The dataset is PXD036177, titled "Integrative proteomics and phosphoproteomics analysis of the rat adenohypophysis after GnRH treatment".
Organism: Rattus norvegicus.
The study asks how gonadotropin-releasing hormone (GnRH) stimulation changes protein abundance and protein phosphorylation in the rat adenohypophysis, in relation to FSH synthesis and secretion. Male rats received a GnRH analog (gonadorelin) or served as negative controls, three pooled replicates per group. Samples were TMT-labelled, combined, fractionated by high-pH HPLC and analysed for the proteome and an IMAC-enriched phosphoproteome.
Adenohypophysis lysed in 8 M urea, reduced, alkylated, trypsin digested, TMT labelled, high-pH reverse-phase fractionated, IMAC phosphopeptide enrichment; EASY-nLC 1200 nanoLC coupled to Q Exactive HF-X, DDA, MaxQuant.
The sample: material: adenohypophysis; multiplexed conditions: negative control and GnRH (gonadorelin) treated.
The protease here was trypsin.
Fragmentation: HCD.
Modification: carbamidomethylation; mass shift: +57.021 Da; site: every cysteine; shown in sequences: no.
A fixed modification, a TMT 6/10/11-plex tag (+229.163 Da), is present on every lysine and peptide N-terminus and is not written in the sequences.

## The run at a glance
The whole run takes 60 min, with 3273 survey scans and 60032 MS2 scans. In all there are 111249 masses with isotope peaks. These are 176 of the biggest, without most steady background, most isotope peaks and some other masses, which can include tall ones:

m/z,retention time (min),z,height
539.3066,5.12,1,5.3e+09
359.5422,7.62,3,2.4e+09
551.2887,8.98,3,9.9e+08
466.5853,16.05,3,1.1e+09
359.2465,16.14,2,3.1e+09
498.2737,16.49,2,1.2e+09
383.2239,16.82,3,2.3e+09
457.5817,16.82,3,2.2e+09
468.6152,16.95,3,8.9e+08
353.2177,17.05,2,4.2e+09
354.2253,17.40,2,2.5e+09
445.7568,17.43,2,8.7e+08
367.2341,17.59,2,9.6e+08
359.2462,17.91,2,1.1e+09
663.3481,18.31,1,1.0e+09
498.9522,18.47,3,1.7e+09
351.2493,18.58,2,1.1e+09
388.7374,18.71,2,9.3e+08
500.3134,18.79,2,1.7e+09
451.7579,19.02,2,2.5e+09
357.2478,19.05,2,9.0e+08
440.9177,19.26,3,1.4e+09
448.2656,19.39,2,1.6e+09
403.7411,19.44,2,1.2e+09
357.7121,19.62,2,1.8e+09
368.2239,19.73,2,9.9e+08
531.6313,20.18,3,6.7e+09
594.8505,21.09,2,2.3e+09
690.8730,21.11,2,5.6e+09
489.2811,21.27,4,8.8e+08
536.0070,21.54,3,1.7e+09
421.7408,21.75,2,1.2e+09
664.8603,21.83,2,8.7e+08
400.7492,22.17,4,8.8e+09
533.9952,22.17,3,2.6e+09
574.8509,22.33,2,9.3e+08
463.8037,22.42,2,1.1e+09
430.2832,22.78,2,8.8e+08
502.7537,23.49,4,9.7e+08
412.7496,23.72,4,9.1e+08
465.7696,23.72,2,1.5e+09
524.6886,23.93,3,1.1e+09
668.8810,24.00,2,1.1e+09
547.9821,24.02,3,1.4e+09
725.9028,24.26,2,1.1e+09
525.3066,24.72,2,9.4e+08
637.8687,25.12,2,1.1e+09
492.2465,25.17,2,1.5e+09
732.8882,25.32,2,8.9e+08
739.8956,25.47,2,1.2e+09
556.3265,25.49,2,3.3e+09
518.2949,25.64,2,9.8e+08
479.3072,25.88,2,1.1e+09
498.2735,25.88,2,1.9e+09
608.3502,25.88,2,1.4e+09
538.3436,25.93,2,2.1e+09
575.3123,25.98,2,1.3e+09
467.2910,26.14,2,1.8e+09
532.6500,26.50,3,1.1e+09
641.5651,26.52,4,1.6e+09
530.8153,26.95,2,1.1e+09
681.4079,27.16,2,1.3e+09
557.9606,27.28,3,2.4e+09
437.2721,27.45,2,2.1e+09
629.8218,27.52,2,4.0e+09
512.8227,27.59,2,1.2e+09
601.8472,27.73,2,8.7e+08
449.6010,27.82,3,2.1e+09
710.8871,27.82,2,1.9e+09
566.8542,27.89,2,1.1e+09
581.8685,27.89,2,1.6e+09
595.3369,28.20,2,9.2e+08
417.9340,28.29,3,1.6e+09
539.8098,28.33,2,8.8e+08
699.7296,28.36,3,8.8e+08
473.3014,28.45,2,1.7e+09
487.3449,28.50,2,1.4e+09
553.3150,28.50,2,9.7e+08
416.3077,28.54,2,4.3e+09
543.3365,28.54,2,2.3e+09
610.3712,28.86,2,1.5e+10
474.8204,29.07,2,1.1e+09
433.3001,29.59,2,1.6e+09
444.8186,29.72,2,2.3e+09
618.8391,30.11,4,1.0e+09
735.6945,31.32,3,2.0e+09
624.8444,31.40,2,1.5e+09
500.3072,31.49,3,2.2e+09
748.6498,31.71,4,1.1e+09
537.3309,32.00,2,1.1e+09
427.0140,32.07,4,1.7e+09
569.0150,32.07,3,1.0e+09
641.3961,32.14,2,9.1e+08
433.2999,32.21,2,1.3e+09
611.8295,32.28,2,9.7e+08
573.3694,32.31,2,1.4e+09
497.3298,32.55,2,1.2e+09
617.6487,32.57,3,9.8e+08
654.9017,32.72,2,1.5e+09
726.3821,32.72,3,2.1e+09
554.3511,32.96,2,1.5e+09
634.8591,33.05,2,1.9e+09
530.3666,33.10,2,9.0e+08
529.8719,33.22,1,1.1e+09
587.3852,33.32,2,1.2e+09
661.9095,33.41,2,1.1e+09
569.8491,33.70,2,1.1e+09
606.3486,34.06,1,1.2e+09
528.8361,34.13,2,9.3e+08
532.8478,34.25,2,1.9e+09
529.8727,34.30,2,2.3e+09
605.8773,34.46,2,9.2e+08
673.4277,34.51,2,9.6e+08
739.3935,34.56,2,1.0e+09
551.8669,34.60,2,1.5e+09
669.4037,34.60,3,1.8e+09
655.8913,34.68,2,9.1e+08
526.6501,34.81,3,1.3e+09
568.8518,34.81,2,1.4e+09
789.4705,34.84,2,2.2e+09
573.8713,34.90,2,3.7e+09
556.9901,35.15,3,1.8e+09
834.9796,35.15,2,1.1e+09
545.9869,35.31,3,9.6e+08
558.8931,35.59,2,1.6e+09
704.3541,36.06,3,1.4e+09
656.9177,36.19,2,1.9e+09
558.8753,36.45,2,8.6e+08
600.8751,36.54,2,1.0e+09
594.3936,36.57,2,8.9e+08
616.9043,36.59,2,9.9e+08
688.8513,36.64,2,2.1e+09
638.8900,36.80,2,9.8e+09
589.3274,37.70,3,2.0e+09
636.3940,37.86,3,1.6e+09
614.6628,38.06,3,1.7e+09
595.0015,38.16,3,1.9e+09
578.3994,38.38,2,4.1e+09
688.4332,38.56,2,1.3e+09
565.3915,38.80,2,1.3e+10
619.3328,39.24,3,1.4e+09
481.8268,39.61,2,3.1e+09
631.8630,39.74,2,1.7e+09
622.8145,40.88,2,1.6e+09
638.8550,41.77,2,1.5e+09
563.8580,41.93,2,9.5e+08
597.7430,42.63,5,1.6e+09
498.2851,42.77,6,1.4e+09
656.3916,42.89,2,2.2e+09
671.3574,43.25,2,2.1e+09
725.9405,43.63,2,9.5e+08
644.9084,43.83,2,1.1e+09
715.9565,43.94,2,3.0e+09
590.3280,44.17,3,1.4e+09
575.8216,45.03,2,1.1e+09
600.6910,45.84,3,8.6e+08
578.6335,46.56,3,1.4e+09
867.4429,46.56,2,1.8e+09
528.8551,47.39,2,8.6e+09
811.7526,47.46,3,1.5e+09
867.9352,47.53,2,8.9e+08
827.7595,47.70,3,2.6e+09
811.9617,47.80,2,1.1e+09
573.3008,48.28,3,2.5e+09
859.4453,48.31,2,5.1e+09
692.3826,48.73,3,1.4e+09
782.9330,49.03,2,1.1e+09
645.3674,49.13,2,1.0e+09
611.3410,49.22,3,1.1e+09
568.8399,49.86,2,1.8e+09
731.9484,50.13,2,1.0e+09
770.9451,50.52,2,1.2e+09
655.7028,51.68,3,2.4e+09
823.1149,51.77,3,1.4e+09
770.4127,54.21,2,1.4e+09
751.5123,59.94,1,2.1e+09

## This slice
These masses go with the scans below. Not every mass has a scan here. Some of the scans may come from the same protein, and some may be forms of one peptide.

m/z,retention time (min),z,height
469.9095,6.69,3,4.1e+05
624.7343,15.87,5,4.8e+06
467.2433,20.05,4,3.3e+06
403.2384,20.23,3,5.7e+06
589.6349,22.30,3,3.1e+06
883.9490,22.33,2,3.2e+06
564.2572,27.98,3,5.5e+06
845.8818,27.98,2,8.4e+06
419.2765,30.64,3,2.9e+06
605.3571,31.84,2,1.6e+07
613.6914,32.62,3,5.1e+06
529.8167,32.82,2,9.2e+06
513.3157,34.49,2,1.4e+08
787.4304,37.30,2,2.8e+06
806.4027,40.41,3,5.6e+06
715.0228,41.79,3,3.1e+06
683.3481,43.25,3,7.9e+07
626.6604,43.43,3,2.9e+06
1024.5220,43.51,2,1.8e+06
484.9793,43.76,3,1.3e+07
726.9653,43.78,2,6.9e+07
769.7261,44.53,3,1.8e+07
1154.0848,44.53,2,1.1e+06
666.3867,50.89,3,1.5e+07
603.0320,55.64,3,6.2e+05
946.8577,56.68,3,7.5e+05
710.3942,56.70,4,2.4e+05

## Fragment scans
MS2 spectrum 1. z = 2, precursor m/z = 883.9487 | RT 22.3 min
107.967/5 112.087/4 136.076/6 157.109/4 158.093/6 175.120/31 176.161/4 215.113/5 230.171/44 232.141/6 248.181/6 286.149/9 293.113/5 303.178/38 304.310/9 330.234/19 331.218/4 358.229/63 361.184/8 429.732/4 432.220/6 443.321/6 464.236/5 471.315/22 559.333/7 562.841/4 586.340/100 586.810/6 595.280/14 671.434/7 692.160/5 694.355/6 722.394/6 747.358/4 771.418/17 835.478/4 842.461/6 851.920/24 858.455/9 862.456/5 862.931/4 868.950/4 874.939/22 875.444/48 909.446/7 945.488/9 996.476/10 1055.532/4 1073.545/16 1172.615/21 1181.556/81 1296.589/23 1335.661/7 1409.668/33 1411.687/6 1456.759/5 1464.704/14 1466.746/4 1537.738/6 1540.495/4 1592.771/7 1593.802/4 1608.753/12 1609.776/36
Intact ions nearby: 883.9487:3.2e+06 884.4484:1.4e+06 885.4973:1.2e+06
Identified fragments:
- 175.12: y1 +R
- 232.14: y2 +G
- 303.18: y3 +A
- 432.22: y4 +E
- 595.28: y5 +Y
- 694.36: y6 +V
- 909.45: y8 +SQ
- 996.48: y9 +S
- 1181.56: y11 +GQ
- 1296.59: y12 +D
- 1409.67: y13 +L
- 358.23: b1 +Q
- 471.32: b2 +L
- 586.34: b3 +D
- 771.42: b5 +GQ
- 858.46: b6 +S
- 945.49: b7 +S
- 1073.55: b8 +Q
- 1172.62: b9 +V
- 1335.66: b10 +Y
- 1464.70: b11 +E
- 1592.77: b13 +AG
- 157.11: y1-H2O
- 158.09: y1-NH3
- 215.11: y2-NH3
- 286.15: y3-NH3
- 1055.53: b8-H2O
- 330.23: a1
- 443.32: a2
- 874.94: precursor-H2O^2
- 875.44: precursor-NH3^2
- 293.11: internal YE
- 112.09: Imm-R-NH3
- 136.08: Imm-Y
- 230.17: whole tag
Candidates, best first:
1) QLDGQSSQVYEAGR, probability 99%
Source protein: Zinc finger CCCH domain-containing protein 14 (Zc3h14, Q7TMD5)

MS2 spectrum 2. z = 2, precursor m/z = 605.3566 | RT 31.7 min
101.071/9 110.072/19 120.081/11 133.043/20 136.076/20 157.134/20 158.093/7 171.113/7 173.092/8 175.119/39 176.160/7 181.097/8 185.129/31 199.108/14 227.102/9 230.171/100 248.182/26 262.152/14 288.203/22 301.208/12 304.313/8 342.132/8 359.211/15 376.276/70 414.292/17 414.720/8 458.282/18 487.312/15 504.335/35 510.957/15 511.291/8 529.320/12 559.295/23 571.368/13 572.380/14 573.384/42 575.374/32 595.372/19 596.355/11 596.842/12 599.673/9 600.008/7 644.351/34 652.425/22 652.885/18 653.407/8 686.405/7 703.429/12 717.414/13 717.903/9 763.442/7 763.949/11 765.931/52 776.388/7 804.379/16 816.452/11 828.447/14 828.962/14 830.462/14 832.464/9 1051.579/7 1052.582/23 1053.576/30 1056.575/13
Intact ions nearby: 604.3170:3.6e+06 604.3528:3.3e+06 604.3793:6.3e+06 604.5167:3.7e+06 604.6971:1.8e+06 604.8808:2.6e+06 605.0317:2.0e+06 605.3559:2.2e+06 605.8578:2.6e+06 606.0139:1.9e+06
Identified fragments:
- 175.12: y1 +R
- 359.21: b1 +E
- 458.28: b2 +V
- 571.37: b3 +I
- 158.09: y1-NH3
- 596.36: precursor-H2O^2
- 596.84: precursor-NH3^2
- 136.08: Imm-Y
- 230.17: whole tag
Candidates, best first:
1) EVIISTYR, probability 25%
Source protein: Paladin (Pald1, D3ZCT5), if the peptide is right

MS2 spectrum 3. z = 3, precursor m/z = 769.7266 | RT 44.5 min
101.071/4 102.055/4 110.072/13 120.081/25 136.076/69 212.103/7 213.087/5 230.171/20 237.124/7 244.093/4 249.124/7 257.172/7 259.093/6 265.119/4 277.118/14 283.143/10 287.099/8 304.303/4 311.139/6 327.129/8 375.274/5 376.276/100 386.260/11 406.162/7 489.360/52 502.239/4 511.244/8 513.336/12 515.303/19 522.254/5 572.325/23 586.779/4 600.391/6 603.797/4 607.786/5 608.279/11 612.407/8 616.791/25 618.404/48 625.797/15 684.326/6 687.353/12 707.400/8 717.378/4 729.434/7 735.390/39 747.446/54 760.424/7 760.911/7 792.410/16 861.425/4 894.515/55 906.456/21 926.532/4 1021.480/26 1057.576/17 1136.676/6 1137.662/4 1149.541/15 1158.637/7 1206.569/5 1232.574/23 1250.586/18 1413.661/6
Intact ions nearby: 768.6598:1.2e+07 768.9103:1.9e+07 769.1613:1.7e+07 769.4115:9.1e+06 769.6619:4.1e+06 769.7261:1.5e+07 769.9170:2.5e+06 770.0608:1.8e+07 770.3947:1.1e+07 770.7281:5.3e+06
Identified fragments:
- 376.28: y1 +K
- 489.36: y2 +I
- 618.40: y3 +E
- 747.45: y4 +E
- 894.52: y5 +F
- 1057.58: y6 +Y
- 1158.64: y7 +T
- 386.26: b2 +GV
- 515.30: b3 +E
- 572.33: b4 +G
- 735.39: b5 +Y
- 792.41: b6 +G
- 906.46: b7 +N
- 1021.48: b8 +D
- 1149.54: b9 +Q
- 1250.59: b10 +T
- 1413.66: b11 +Y
- 600.39: y3-H2O
- 729.43: y4-H2O
- 717.38: b5-H2O
- 1232.57: b10-H2O
- 237.12: internal TY-CO
- 244.09: internal DQ
- 249.12: internal FE-CO
- 259.09: internal EE
- 265.12: internal TY
- 277.12: internal FE
- 283.14: internal YF-CO
- 287.10: internal GND
- 311.14: internal YF
- 406.16: internal FEE
- 101.07: Imm-Q
- 102.06: Imm-E
- 120.08: Imm-F
- 136.08: Imm-Y
- 230.17: whole tag
Candidates, best first:
1) GVEGYGNDQTYFEEIK, probability 99%
Source protein: SPT6 homolog, histone chaperone and transcription elongation factor (Supt6h, F1LR36)

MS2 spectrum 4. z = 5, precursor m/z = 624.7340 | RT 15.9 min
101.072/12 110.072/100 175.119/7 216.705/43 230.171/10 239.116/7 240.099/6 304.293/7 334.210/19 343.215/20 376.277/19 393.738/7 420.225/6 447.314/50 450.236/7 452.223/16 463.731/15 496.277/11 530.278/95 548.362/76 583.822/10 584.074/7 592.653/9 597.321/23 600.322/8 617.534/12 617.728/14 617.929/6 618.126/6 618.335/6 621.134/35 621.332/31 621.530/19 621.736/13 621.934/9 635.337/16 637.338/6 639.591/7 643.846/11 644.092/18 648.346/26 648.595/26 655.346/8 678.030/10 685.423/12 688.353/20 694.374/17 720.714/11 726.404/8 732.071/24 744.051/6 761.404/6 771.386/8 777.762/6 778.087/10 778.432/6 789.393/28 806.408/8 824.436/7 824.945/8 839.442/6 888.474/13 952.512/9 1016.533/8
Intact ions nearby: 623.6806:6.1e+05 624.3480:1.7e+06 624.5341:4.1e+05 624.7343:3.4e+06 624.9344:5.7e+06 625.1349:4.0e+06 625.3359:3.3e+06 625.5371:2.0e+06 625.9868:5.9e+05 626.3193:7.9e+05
Identified fragments:
- 376.28: y1 +K
- 447.31: y2 +A
- 548.36: y3 +T
- 685.42: y4 +H
- 343.22: y4^2
- 393.74: y5^2 +T
- 694.37: y16^3
- 732.07: y17^3 +L
- 777.76: y18^3 +H
- 530.28: b3 +NAD
- 688.35: b5 +TG
- 789.39: b6 +T
- 463.73: b7^2 +H
- 655.35: b10^2 +LNR
- 824.44: b13^2 +PQL
- 888.47: b14^2 +Q
- 592.65: b14^3
- 952.51: b15^2 +Q
- 635.34: b15^3
- 1016.53: b16^2 +Q
- 678.03: b16^3
- 720.71: b17^3 +Q
- 334.21: y4-H2O^2
- 600.32: y9-NH3^2
- 771.39: b6-H2O
- 761.40: a6
- 621.13: precursor-H2O^5
- 621.33: precursor-NH3^5
- 239.12: internal TH
- 101.07: Imm-Q
- 110.07: Imm-H
- 230.17: whole tag
- 621.53: precursor-NH3^5 iso1
- 621.74: precursor-NH3^5 iso2
- 621.93: precursor-NH3^5 iso3
- 824.95: b13^2 iso1
Candidates, best first:
1) NADTGTHLNRPQLQQQQSSTHTAK, probability 99%
Source protein: Zinc finger CCCH domain-containing protein 14 (Zc3h14, Q7TMD5)

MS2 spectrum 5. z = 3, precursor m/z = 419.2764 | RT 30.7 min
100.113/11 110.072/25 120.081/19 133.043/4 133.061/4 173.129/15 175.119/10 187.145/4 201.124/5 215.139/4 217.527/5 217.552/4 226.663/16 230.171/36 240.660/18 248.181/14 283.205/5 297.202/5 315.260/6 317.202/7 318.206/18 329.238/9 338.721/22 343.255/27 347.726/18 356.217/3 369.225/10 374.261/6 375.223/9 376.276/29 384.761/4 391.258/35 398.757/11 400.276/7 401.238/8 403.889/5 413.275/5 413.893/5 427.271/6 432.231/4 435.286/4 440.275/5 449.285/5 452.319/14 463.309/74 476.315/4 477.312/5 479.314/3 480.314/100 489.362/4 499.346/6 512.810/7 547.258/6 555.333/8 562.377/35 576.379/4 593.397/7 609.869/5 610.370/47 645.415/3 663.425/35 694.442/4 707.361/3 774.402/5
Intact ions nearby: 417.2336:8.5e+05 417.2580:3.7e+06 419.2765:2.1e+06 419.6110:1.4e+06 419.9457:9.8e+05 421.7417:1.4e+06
Identified fragments:
- 376.28: y1 +K
- 463.31: y2 +S
- 562.38: y3 +V
- 663.43: y4 +T
- 343.26: b1 +L
- 480.31: b2 +H
- 240.66: b2^2
- 593.40: b3 +I
- 297.20: b3^2
- 694.44: b4 +T
- 347.73: b4^2
- 645.42: y4-H2O
- 338.72: b4-H2O^2
- 315.26: a1
- 452.32: a2
- 413.28: precursor-H2O^3
- 173.13: internal TV-CO
- 187.15: internal IT-CO
- 201.12: internal TV
- 215.14: internal IT
- 401.24: internal ITVS
- 110.07: Imm-H
- 230.17: whole tag
Candidates, best first:
1) LHITVSK, probability 99%
Source protein: Ras-related GTP-binding protein (Rragc, A0ABK0LH83)

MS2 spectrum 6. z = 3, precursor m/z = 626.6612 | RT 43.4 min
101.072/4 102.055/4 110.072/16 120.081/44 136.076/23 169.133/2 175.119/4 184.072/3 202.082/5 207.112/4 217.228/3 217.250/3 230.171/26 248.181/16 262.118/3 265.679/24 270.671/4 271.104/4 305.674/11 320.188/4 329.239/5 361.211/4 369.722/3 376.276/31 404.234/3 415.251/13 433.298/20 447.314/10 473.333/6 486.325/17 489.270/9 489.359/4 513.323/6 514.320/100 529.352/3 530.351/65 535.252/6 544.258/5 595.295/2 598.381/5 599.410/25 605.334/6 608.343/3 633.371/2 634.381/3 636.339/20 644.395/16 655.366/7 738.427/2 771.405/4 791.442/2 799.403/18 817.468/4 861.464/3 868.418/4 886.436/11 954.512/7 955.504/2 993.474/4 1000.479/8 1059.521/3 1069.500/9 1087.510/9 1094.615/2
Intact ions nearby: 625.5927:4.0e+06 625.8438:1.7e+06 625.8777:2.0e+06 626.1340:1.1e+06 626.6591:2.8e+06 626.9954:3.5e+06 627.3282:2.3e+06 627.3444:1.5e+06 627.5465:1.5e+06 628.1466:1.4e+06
Identified fragments:
- 376.28: y1 +K
- 433.30: y2 +G
- 530.35: y3 +P
- 265.68: y3^2
- 644.40: y4 +N
- 329.24: b1 +V
- 489.27: b2 +C
- 636.34: b3 +F
- 799.40: b4 +Y
- 886.44: b5 +S
- 1000.48: b6 +N
- 1087.51: b7 +S
- 513.32: y3-NH3
- 861.46: y6-NH3
- 868.42: b5-H2O
- 1069.50: b7-H2O
- 608.34: a3
- 771.41: a4
- 1059.52: a7
- 184.07: internal SN-H2O
- 202.08: internal SN
- 262.12: internal FN
- 120.08: Imm-F
- 136.08: Imm-Y
- 230.17: whole tag
Candidates, best first:
1) VCFYSNSFNPGK, probability 99%
Source protein: Protein-tyrosine kinase 2-beta (Ptk2b, P70600)

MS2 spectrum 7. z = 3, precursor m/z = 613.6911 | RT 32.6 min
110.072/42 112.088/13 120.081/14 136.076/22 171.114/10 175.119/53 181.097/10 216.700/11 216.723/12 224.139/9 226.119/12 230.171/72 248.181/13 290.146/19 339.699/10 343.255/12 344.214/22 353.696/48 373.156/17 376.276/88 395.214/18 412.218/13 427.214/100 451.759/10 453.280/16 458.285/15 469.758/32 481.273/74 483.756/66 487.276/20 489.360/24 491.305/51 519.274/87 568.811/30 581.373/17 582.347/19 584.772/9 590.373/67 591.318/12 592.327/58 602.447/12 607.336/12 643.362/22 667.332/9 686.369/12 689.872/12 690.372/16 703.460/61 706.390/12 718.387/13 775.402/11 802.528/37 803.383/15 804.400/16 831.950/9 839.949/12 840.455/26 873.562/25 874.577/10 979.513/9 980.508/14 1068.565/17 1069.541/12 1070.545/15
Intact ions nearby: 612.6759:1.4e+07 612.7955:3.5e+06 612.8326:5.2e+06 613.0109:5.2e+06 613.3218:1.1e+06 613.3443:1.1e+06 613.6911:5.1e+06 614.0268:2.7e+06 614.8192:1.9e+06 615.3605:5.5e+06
Identified fragments:
- 376.28: y1 +K
- 491.31: y2 +D
- 590.37: y3 +V
- 703.46: y4 +L
- 802.53: y5 +V
- 873.56: y6 +A
- 344.21: b1 +N
- 481.27: b2 +H
- 706.39: b4 +PQ
- 353.70: b4^2
- 427.21: b5^2 +M(+15.99)
- 483.76: b6^2 +I
- 519.27: b7^2 +A
- 568.81: b8^2 +V
- 453.28: a2
- 171.11: internal AV
- 226.12: internal PQ
- 373.16: internal PQM(+15.99)
- 110.07: Imm-H
- 230.17: whole tag
Candidates, best first:
1) NHPQM(+15.99)IAVLVDK, probability 99%
Source protein: Nuclear cap-binding protein subunit 1 (Ncbp1, Q56A27)

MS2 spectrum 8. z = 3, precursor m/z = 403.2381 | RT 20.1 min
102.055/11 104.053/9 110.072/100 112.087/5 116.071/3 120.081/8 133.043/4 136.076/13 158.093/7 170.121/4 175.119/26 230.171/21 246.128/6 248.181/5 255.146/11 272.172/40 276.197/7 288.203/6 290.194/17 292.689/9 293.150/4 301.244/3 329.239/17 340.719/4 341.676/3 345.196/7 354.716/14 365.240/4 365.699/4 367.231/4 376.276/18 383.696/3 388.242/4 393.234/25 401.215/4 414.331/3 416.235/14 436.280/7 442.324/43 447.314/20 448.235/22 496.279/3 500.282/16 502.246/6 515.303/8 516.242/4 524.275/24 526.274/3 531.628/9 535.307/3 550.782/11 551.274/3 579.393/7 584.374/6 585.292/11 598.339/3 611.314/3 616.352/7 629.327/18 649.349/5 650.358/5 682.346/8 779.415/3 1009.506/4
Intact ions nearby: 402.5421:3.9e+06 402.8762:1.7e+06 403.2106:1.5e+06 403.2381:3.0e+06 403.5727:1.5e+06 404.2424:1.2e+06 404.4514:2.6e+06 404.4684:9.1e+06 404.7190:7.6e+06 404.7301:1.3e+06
Identified fragments:
- 175.12: y1 +R
- 272.17: y2 +P
- 401.22: y3 +E
- 500.28: y4 +V
- 629.33: y5 +E
- 383.70: y6^2 +H
- 329.24: b1 +V
- 442.32: b2 +L
- 290.19: b3^2 +H
- 354.72: b4^2 +E
- 158.09: y1-NH3
- 255.15: y2-NH3
- 611.31: y5-H2O
- 301.24: a1
- 414.33: a2
- 102.06: Imm-E
- 110.07: Imm-H
- 112.09: Imm-R-NH3
- 230.17: whole tag
Candidates, best first:
1) VLHEVEPR, probability 99%
Source protein: DNA repair endonuclease XPF (Ercc4, D3ZT95)

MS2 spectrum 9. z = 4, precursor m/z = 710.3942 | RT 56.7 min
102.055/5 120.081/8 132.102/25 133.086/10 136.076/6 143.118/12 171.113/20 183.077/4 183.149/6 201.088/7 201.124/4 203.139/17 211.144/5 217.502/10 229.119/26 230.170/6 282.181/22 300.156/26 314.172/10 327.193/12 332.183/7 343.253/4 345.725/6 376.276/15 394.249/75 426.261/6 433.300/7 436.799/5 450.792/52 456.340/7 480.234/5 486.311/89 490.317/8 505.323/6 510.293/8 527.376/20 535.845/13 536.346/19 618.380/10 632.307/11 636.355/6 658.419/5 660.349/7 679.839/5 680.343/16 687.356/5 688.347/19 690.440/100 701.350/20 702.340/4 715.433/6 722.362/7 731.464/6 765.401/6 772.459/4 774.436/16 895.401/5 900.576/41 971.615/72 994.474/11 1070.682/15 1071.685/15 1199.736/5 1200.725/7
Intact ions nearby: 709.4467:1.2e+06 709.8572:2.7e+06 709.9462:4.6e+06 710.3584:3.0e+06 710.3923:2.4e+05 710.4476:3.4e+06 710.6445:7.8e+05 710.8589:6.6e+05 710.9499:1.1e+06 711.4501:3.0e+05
Identified fragments:
- 376.28: y1 +K
- 490.32: y2 +N
- 618.38: y3 +Q
- 731.46: y4 +L
- 774.44: b5
- 102.06: Imm-E
- 120.08: Imm-F
- 136.08: Imm-Y
- 230.17: whole tag
Candidates, best first:
1) FVPSNPVGILTTSYCELLQNK, probability 90%
Source protein: Protein phosphatase (Pptc7, A6J1A7)

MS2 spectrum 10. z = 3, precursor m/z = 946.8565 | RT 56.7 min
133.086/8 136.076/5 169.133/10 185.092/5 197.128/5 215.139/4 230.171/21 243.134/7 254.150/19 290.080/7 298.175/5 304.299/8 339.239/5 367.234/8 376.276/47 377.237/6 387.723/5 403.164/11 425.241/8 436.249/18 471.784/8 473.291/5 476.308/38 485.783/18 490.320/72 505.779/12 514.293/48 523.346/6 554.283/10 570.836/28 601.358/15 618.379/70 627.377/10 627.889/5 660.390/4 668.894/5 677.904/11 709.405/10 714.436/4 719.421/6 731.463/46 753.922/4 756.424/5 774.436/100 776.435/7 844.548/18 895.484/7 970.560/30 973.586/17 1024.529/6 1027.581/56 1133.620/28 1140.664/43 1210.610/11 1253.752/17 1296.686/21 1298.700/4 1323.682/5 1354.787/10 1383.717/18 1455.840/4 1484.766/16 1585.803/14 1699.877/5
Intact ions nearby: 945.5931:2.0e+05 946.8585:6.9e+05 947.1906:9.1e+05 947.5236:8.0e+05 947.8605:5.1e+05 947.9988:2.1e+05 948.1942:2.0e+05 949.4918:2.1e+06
Same neutral mass as scan 9, in a different charge state and at about the same time. Shared peaks include that scan's b5, y1, y2, y3 and y4.
Identified fragments:
- 376.28: y1 +K
- 490.32: y2 +N
- 618.38: y3 +Q
- 731.46: y4 +L
- 844.55: y5 +L
- 973.59: y6 +E
- 1133.62: y7 +C
- 1296.69: y8 +Y
- 1383.72: y9 +S
- 1484.77: y10 +T
- 1585.80: y11 +T
- 377.24: b1 +F
- 476.31: b2 +V
- 660.39: b4 +PS
- 774.44: b5 +N
- 970.56: b7 +PV
- 1027.58: b8 +G
- 1140.66: b9 +I
- 1253.75: b10 +L
- 1354.79: b11 +T
- 1455.84: b12 +T
- 473.29: y2-NH3
- 601.36: y3-NH3
- 714.44: y4-NH3
- 756.42: b5-H2O
- 169.13: internal VP-CO
- 185.09: internal PS
- 197.13: internal VP
- 215.14: internal LT
- 243.13: internal EL
- 254.15: internal PVG
- 290.08: internal CE
- 367.23: internal PVGI
- 403.16: internal CEL
- 136.08: Imm-Y
- 230.17: whole tag
Candidates, best first:
1) FVPSNPVGILTTSYCELLQNK, probability 99%
Source protein: Protein phosphatase (Pptc7, A6J1A7)

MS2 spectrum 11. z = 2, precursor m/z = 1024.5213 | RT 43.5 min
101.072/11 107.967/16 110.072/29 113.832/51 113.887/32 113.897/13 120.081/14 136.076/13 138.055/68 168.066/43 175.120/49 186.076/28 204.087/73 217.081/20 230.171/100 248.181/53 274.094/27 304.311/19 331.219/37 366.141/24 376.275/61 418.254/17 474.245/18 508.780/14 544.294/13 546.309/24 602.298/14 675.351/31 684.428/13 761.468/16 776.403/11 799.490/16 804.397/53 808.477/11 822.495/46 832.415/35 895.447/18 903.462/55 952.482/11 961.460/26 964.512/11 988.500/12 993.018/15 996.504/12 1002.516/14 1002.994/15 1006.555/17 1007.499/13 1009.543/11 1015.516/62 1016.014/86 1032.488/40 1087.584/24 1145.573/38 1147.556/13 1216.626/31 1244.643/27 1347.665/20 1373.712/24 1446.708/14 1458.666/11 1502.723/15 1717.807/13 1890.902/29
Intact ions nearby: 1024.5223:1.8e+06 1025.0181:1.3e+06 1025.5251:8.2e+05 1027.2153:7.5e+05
Identified fragments:
- 175.12: y1 +R
- 474.25: y4 +GQN
- 602.30: y5 +Q
- 832.42: y7 +MV
- 961.46: y8 +E
- 1032.49: y9 +A
- 1145.57: y10 +L
- 1244.64: y11 +V
- 1502.72: y13 +EE
- 1717.81: y15 +SQ
- 331.22: b1 +T
- 418.25: b2 +S
- 546.31: b3 +Q
- 675.35: b4 +E
- 804.40: b5 +E
- 903.46: b6 +V
- 1087.58: b8 +LA
- 1216.63: b9 +E
- 1347.67: b10 +M
- 776.40: a5
- 1015.52: precursor-H2O^2
- 1016.01: precursor-NH3^2
- 101.07: Imm-Q
- 230.17: whole tag
Candidates, best first:
1) TSQEEVLAEMVQGQNR, probability 99%
Source protein: Zinc finger CCCH domain-containing protein 14 (Zc3h14, Q7TMD5)

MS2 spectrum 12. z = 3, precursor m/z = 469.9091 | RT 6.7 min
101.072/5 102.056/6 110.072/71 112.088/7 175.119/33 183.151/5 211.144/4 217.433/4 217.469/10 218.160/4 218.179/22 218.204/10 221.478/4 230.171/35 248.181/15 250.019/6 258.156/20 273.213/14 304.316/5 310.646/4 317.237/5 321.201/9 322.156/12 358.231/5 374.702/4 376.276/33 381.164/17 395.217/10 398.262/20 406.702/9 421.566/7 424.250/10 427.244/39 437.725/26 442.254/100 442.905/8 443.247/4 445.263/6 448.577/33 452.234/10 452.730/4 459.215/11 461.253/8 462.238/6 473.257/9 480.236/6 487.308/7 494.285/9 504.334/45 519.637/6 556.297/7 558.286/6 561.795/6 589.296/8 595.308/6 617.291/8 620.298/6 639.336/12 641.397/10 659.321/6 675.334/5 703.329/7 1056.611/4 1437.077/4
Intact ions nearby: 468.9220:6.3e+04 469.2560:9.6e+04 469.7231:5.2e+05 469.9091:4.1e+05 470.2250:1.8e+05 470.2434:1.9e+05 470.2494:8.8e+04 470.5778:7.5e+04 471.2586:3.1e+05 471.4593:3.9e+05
Identified fragments:
- 376.28: y1 +K
- 504.33: y2 +Q
- 641.40: y3 +H
- 321.20: y3^2
- 473.26: b2 +EN
- 620.30: b3 +M(+15.99)
- 487.31: y2-NH3
- 556.30: b3-CH4SO
- 703.33: b4-CH4SO
- 445.26: a2
- 448.58: precursor-CH4SO^3
- 101.07: Imm-Q
- 102.06: Imm-E
- 110.07: Imm-H
- 230.17: whole tag
Candidates, best first:
1) ENM(+15.99)M(+15.99)HQK, probability 95%
Source protein: NADH-ubiquinone oxidoreductase chain 4 (Mt-nd4, P05508)

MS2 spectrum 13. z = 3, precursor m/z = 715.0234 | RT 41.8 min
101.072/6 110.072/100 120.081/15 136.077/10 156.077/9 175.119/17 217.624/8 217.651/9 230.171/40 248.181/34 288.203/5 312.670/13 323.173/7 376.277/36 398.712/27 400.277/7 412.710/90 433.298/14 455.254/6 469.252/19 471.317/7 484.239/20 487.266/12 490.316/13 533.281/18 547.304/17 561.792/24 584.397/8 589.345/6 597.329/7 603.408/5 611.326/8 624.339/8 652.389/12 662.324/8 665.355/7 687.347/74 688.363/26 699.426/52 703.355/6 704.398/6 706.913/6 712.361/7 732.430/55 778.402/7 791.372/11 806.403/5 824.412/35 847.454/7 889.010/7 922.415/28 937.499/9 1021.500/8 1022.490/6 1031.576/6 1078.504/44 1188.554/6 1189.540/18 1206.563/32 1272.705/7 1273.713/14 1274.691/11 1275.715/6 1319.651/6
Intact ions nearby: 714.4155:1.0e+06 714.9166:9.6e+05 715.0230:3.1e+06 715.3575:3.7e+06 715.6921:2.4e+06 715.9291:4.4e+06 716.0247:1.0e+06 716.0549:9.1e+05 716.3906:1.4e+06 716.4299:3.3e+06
Identified fragments:
- 175.12: y1 +R
- 288.20: y2 +L
- 547.30: y4 +MQ
- 662.32: y5 +D
- 791.37: y6 +E
- 922.42: y7 +M
- 1078.50: y9 +GV
- 1206.56: y10 +Q
- 1319.65: y11 +I
- 687.35: b4
- 824.41: b5 +H
- 412.71: b5^2
- 937.50: b6 +I
- 469.25: b6^2
- 533.28: b7^2 +Q
- 561.79: b8^2 +G
- 611.33: b9^2 +V
- 1188.55: y10-H2O
- 1189.54: y10-NH3
- 806.40: b5-H2O
- 101.07: Imm-Q
- 110.07: Imm-H
- 230.17: whole tag
Candidates, best first:
1) ENVDHIQGVMEDMQLR, probability 99%
Source protein: SEC14 domain and spectrin repeat-containing protein 1 (Sestd1, B5DFL9)

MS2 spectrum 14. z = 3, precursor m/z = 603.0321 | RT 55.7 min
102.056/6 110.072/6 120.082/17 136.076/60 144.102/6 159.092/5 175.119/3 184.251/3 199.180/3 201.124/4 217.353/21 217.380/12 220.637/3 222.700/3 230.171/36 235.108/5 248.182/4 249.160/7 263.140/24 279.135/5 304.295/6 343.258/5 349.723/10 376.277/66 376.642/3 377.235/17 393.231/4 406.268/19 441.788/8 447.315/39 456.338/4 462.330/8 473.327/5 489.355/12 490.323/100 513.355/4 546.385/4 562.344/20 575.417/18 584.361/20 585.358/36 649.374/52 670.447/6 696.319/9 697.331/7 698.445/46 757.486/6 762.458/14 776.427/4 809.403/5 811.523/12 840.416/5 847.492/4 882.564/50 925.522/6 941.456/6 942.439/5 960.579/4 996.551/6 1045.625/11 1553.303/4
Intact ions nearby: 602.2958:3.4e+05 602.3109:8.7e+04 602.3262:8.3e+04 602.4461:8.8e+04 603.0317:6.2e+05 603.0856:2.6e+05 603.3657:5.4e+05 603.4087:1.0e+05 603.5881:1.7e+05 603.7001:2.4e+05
Identified fragments:
- 376.28: y1 +K
- 447.32: y2 +A
- 562.34: y3 +D
- 649.37: y4 +S
- 762.46: y5 +L
- 925.52: y6 +Y
- 996.55: y7 +A
- 585.36: b4
- 698.45: b5 +I
- 811.52: b6 +L
- 882.56: b7 +A
- 1045.63: b8 +Y
- 670.45: a5
- 201.12: internal LS
- 235.11: internal AY
- 136.08: Imm-Y
- 230.17: whole tag
Candidates, best first:
1) ALGNILAYLSDAK, probability 99%
Source protein: Paladin (Pald1, D3ZCT5)

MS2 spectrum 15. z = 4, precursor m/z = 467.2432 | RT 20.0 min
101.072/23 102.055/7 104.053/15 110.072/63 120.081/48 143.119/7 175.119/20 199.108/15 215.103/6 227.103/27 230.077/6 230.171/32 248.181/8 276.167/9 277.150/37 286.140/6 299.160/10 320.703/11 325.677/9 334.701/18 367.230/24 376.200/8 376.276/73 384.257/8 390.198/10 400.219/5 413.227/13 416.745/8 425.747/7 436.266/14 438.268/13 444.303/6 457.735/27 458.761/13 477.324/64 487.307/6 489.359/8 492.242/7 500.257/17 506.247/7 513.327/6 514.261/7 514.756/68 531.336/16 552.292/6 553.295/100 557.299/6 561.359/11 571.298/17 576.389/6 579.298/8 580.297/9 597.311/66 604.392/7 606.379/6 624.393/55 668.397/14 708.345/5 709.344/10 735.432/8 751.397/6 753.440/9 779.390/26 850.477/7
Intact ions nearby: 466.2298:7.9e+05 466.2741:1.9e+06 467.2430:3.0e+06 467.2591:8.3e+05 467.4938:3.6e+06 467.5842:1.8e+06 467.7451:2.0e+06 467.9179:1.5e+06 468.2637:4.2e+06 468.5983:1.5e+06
Identified fragments:
- 175.12: y1 +R
- 276.17: y2 +T
- 413.23: y3 +H
- 500.26: y4 +S
- 597.31: y5 +P
- 299.16: y5^2
- 444.30: b2 +LT
- 531.34: b3 +S
- 668.40: b4 +H
- 334.70: b4^2
- 400.22: b5^2 +M
- 457.74: b6^2 +N(+0.98)
- 514.76: b7^2 +N
- 571.30: b8^2 +L
- 579.30: y5-H2O
- 708.35: y6-NH3
- 513.33: b3-H2O
- 506.25: b7-NH3^2
- 101.07: Imm-Q
- 104.05: Imm-M
- 110.07: Imm-H
- 230.17: whole tag
Candidates, best first:
1) LTSHMN(+0.98)NLQPSHTR, probability 85%
2) LTSHMNN(+0.98)LQPSHTR, probability 15%
Source protein: NADH-ubiquinone oxidoreductase chain 4 (Mt-nd4, P05508)

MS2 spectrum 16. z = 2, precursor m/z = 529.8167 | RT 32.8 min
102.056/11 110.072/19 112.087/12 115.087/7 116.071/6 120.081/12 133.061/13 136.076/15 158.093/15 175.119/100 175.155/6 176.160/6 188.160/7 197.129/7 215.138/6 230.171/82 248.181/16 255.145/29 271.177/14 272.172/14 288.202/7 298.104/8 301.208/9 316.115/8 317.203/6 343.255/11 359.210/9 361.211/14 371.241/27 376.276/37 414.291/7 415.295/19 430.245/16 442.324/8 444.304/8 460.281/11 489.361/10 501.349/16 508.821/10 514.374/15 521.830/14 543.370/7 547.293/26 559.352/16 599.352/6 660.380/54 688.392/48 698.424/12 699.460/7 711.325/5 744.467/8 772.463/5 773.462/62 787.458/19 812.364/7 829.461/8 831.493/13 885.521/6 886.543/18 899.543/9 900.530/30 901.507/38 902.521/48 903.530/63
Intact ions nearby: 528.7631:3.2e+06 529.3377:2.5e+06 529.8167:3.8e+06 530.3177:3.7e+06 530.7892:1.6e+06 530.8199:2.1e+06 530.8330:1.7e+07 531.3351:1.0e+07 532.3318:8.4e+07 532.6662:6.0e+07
Identified fragments:
- 175.12: y1 +R
- 272.17: y2 +P
- 371.24: y3 +V
- 599.35: y5 +VE
- 698.42: y6 +V
- 361.21: b1 +M
- 460.28: b2 +V
- 559.35: b3 +V
- 688.39: b4 +E
- 787.46: b5 +V
- 158.09: y1-NH3
- 255.15: y2-NH3
- 102.06: Imm-E
- 112.09: Imm-R-NH3
- 230.17: whole tag
Candidates, best first:
1) MVVEVPR, probability 99%
Source protein: inorganic diphosphatase (Ppa1, Q499R7)

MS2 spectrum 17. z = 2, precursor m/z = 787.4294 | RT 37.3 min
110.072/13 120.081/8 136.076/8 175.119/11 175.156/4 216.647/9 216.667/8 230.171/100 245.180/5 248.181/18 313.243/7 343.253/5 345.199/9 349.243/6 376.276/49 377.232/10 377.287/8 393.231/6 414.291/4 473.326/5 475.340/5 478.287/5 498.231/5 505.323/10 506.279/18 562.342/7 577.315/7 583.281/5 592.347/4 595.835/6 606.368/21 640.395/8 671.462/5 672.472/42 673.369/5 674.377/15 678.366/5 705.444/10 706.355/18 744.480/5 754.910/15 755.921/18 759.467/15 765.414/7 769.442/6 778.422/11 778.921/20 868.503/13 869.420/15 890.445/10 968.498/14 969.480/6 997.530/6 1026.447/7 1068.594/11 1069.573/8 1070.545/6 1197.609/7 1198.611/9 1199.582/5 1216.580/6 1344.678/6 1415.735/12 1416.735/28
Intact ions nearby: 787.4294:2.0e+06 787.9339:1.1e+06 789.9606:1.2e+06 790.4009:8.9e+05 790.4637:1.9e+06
Identified fragments:
- 376.28: y1 +K
- 505.32: y2 +E
- 606.37: y3 +T
- 705.44: y4 +V
- 868.50: y5 +Y
- 997.53: y6 +E
- 1068.59: y7 +A
- 1197.61: y8 +E
- 377.23: b1 +F
- 506.28: b2 +E
- 577.32: b3 +A
- 706.36: b4 +E
- 869.42: b5 +Y
- 968.50: b6 +V
- 349.24: a1
- 478.29: a2
- 678.37: a4
- 778.42: precursor-H2O^2
- 778.92: precursor-NH3^2
- 120.08: Imm-F
- 136.08: Imm-Y
- 230.17: whole tag
- 1198.61: y8 iso1
Candidates, best first:
1) FEAEYVTEK, probability 99%
Source protein: Motile sperm domain-containing protein 2 (Mospd2, A0A0G2K8D1)

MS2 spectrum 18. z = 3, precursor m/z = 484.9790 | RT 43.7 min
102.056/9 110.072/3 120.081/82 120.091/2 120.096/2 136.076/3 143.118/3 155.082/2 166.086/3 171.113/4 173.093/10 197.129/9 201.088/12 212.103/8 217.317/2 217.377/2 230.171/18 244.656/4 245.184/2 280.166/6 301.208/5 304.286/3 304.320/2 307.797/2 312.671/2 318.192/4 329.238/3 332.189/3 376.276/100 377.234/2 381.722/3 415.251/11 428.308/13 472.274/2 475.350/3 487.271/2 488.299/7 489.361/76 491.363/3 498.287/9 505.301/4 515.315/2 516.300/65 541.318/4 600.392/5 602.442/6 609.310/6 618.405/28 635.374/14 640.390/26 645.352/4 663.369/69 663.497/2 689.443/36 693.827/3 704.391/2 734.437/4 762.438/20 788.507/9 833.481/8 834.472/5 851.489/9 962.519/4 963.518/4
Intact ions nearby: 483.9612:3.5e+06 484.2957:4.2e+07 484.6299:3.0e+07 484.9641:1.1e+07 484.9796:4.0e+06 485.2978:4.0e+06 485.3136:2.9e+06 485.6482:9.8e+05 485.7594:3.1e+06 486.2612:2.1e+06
Identified fragments:
- 376.28: y1 +K
- 489.36: y2 +I
- 245.18: y2^2
- 602.44: y3 +I
- 329.24: b1 +V
- 428.31: b2 +V
- 640.39: b4 +PD
- 851.49: b6 +PN
- 833.48: b6-H2O
- 230.17: whole tag
Candidates, best first:
1) VVPDPNIIK, probability 98%
Source protein: RNA helicase (Ddx19b, A0A8I6GAE6)

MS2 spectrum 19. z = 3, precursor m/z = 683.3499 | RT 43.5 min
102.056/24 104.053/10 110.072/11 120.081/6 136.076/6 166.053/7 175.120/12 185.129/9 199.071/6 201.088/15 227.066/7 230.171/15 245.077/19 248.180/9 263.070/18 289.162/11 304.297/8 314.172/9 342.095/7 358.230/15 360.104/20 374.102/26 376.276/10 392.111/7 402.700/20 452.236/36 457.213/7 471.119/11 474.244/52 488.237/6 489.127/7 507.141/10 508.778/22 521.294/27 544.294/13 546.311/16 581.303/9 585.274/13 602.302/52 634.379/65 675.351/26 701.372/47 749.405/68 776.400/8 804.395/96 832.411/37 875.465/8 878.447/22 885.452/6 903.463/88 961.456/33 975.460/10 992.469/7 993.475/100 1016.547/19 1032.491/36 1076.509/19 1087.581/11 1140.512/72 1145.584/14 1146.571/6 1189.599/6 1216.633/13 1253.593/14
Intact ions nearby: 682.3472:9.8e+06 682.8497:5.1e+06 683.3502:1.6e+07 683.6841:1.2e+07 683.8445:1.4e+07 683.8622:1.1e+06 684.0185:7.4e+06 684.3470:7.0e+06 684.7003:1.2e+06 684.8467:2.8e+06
The same neutral mass as scan 11, at another charge and at about the same time. The peaks in common include that scan's b9, y1, y4, y5, y7, y8, y9 and y10.
Identified fragments:
- 175.12: y1 +R
- 289.16: y2 +N
- 474.24: y4 +GQ
- 602.30: y5 +Q
- 701.37: y6 +V
- 832.41: y7 +M
- 961.46: y8 +E
- 1032.49: y9 +A
- 1145.58: y10 +L
- 546.31: b3 +TSQ
- 675.35: b4 +E
- 804.40: b5 +E
- 903.46: b6 +V
- 1016.55: b7 +L
- 1087.58: b8 +A
- 1216.63: b9 +E
- 457.21: y4-NH3
- 585.27: y5-NH3
- 885.45: b6-H2O
- 776.40: a5
- 875.47: a6
- 185.13: internal LA
- 201.09: internal AE
- 314.17: internal LAE
- 102.06: Imm-E
- 104.05: Imm-M
- 230.17: whole tag
Candidates, best first:
1) TSQEEVLAEMVQGQNR, probability 99%
Source protein: Zinc finger CCCH domain-containing protein 14 (Zc3h14, Q7TMD5)

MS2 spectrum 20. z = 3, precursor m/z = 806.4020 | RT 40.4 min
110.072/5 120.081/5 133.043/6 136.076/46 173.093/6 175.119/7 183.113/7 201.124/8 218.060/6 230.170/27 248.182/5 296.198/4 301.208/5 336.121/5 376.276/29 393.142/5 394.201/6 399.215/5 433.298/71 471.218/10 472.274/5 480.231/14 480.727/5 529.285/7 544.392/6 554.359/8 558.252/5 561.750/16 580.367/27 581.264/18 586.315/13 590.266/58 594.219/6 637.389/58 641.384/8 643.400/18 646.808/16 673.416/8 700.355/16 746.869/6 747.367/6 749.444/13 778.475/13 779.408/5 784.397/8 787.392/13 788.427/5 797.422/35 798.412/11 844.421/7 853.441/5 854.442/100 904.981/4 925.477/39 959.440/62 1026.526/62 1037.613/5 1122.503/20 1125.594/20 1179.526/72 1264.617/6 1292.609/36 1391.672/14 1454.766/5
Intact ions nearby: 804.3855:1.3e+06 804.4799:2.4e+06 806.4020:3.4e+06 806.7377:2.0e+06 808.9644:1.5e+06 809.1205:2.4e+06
Identified fragments:
- 376.28: y1 +K
- 433.30: y2 +G
- 580.37: y3 +F
- 637.39: y4 +G
- 797.42: y5 +C
- 399.22: y5^2
- 854.44: y6 +G
- 925.48: y7 +A
- 1026.53: y8 +T
- 1125.59: y9 +V
- 301.21: b1 +A
- 472.27: b4 +GGG
- 586.32: b6 +GG
- 700.36: b8 +GG
- 787.39: b9 +S
- 844.42: b10 +G
- 959.44: b11 +D
- 1122.50: b12 +Y
- 1179.53: b13 +G
- 1292.61: b14 +L
- 1391.67: b15 +V
- 1264.62: a14
- 173.09: internal TA
- 183.11: internal VT-H2O
- 201.12: internal VT
- 218.06: internal GC
- 336.12: internal GDY
- 393.14: internal GDYG
- 120.08: Imm-F
- 133.04: Imm-C(cam)
- 136.08: Imm-Y
- 230.17: whole tag
Candidates, best first:
1) AGGGGGGGSGDYGLVTAGCGFGK, probability 99%
Source protein: Protein phosphatase (Pptc7, A6J1A7)

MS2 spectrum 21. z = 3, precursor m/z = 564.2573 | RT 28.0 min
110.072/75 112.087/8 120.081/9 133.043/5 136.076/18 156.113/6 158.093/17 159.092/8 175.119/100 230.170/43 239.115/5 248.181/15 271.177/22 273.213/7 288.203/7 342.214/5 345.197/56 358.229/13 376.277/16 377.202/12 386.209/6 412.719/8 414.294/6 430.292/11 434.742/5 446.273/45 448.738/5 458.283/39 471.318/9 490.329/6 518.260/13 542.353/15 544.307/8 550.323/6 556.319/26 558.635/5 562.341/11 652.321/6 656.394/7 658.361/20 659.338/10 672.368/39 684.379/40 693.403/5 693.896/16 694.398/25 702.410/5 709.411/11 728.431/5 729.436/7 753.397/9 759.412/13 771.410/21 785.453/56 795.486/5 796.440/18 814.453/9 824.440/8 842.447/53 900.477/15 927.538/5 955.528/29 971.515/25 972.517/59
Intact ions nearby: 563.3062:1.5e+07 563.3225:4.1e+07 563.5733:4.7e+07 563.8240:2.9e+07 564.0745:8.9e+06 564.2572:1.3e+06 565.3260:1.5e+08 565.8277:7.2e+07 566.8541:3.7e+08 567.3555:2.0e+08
Identified fragments:
- 175.12: y1 +R
- 652.32: y5
- 358.23: b2 +GA
- 518.26: b3 +C
- 158.09: y1-NH3
- 112.09: Imm-R-NH3
- 120.08: Imm-F
- 133.04: Imm-C(cam)
- 136.08: Imm-Y
- 230.17: whole tag
Candidates, best first:
1) GACYGDDACFVAR, probability 90%
Source protein: Protein phosphatase (Pptc7, A6J1A7)

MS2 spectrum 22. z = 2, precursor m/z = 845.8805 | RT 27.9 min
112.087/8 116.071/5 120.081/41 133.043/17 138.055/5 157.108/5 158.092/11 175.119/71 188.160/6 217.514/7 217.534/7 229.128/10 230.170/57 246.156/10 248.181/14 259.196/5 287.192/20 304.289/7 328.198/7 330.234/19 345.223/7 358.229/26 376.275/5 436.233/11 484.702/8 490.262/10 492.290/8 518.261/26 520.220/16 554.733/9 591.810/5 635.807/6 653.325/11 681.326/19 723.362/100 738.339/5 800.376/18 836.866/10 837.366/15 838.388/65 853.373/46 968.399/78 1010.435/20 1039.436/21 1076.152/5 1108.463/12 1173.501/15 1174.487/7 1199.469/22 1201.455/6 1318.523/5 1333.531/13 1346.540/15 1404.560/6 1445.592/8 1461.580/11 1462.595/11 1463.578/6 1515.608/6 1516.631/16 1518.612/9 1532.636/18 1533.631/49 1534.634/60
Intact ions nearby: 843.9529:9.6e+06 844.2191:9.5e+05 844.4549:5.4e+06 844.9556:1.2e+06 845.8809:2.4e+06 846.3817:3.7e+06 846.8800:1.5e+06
The same neutral mass as scan 21, in a different charge state and at about the same time. The peaks in common include that scan's b2, b3 and y1.
Identified fragments:
- 175.12: y1 +R
- 246.16: y2 +A
- 345.22: y3 +V
- 492.29: y4 +F
- 723.36: y6 +AC
- 838.39: y7 +D
- 1010.44: y9 +GD
- 1173.50: y10 +Y
- 1333.53: y11 +C
- 1404.56: y12 +A
- 287.19: b1 +G
- 358.23: b2 +A
- 518.26: b3 +C
- 681.33: b4 +Y
- 738.34: b5 +G
- 853.37: b6 +D
- 968.40: b7 +D
- 1039.44: b8 +A
- 1199.47: b9 +C
- 1346.54: b10 +F
- 1445.59: b11 +V
- 1516.63: b12 +A
- 157.11: y1-H2O
- 158.09: y1-NH3
- 229.13: y2-NH3
- 328.20: y3-NH3
- 259.20: a1
- 330.23: a2
- 490.26: a3
- 653.33: a4
- 836.87: precursor-H2O^2
- 837.37: precursor-NH3^2
- 112.09: Imm-R-NH3
- 120.08: Imm-F
- 133.04: Imm-C(cam)
- 230.17: whole tag
Candidates, best first:
1) GACYGDDACFVAR, probability 99%
Source protein: Protein phosphatase (Pptc7, A6J1A7)

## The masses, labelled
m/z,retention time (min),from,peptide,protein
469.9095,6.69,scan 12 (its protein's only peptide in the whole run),ENM(+15.99)M(+15.99)HQK,Mt-nd4 (rests on one peptide)
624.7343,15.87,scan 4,NADTGTHLNRPQLQQQQSSTHTAK,Zc3h14
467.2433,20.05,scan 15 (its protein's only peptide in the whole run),LTSHMN(+0.98)NLQPSHTR (site uncertain),Mt-nd4 (rests on one peptide)
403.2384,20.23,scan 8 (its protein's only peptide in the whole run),VLHEVEPR,Ercc4 (rests on one peptide)
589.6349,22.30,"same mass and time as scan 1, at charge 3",QLDGQSSQVYEAGR,Zc3h14
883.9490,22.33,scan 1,QLDGQSSQVYEAGR,Zc3h14
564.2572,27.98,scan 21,GACYGDDACFVAR,Pptc7
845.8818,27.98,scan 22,GACYGDDACFVAR,Pptc7
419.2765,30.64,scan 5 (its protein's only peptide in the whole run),LHITVSK,Rragc (rests on one peptide)
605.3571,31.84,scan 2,EVIISTYR (only a guess),"Pald1, if the peptide is right"
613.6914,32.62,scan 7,NHPQM(+15.99)IAVLVDK,Ncbp1
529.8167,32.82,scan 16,MVVEVPR,Ppa1
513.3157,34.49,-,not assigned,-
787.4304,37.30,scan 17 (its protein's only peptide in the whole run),FEAEYVTEK,Mospd2 (rests on one peptide)
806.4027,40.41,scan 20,AGGGGGGGSGDYGLVTAGCGFGK,Pptc7
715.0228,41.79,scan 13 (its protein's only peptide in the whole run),ENVDHIQGVMEDMQLR,Sestd1 (rests on one peptide)
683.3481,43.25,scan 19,TSQEEVLAEMVQGQNR,Zc3h14
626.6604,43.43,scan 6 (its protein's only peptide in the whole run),VCFYSNSFNPGK,Ptk2b (rests on one peptide)
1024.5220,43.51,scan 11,TSQEEVLAEMVQGQNR,Zc3h14
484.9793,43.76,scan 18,VVPDPNIIK,Ddx19b
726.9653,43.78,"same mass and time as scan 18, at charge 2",VVPDPNIIK,Ddx19b
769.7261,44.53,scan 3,GVEGYGNDQTYFEEIK,Supt6h
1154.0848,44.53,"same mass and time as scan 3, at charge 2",GVEGYGNDQTYFEEIK,Supt6h
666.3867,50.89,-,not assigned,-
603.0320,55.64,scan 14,ALGNILAYLSDAK,Pald1
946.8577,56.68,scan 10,FVPSNPVGILTTSYCELLQNK,Pptc7
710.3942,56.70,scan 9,FVPSNPVGILTTSYCELLQNK,Pptc7

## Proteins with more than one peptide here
- Scans 1, 4, 11 and 19: 3 peptides of Zinc finger CCCH domain-containing protein 14 (Zc3h14, Q7TMD5). These scans cover residues 222-259 and 389-404 of its 736 residues.
- Scans 9, 10, 20, 21 and 22: 3 peptides of Protein phosphatase (Pptc7, A6J1A7). These scans cover residues 26-48, 58-70 and 113-133 of its 307 residues.
- Scans 12 and 15: 2 peptides of NADH-ubiquinone oxidoreductase chain 4 (Mt-nd4, P05508). These scans cover residues 87-93 and 419-432 of its 459 residues.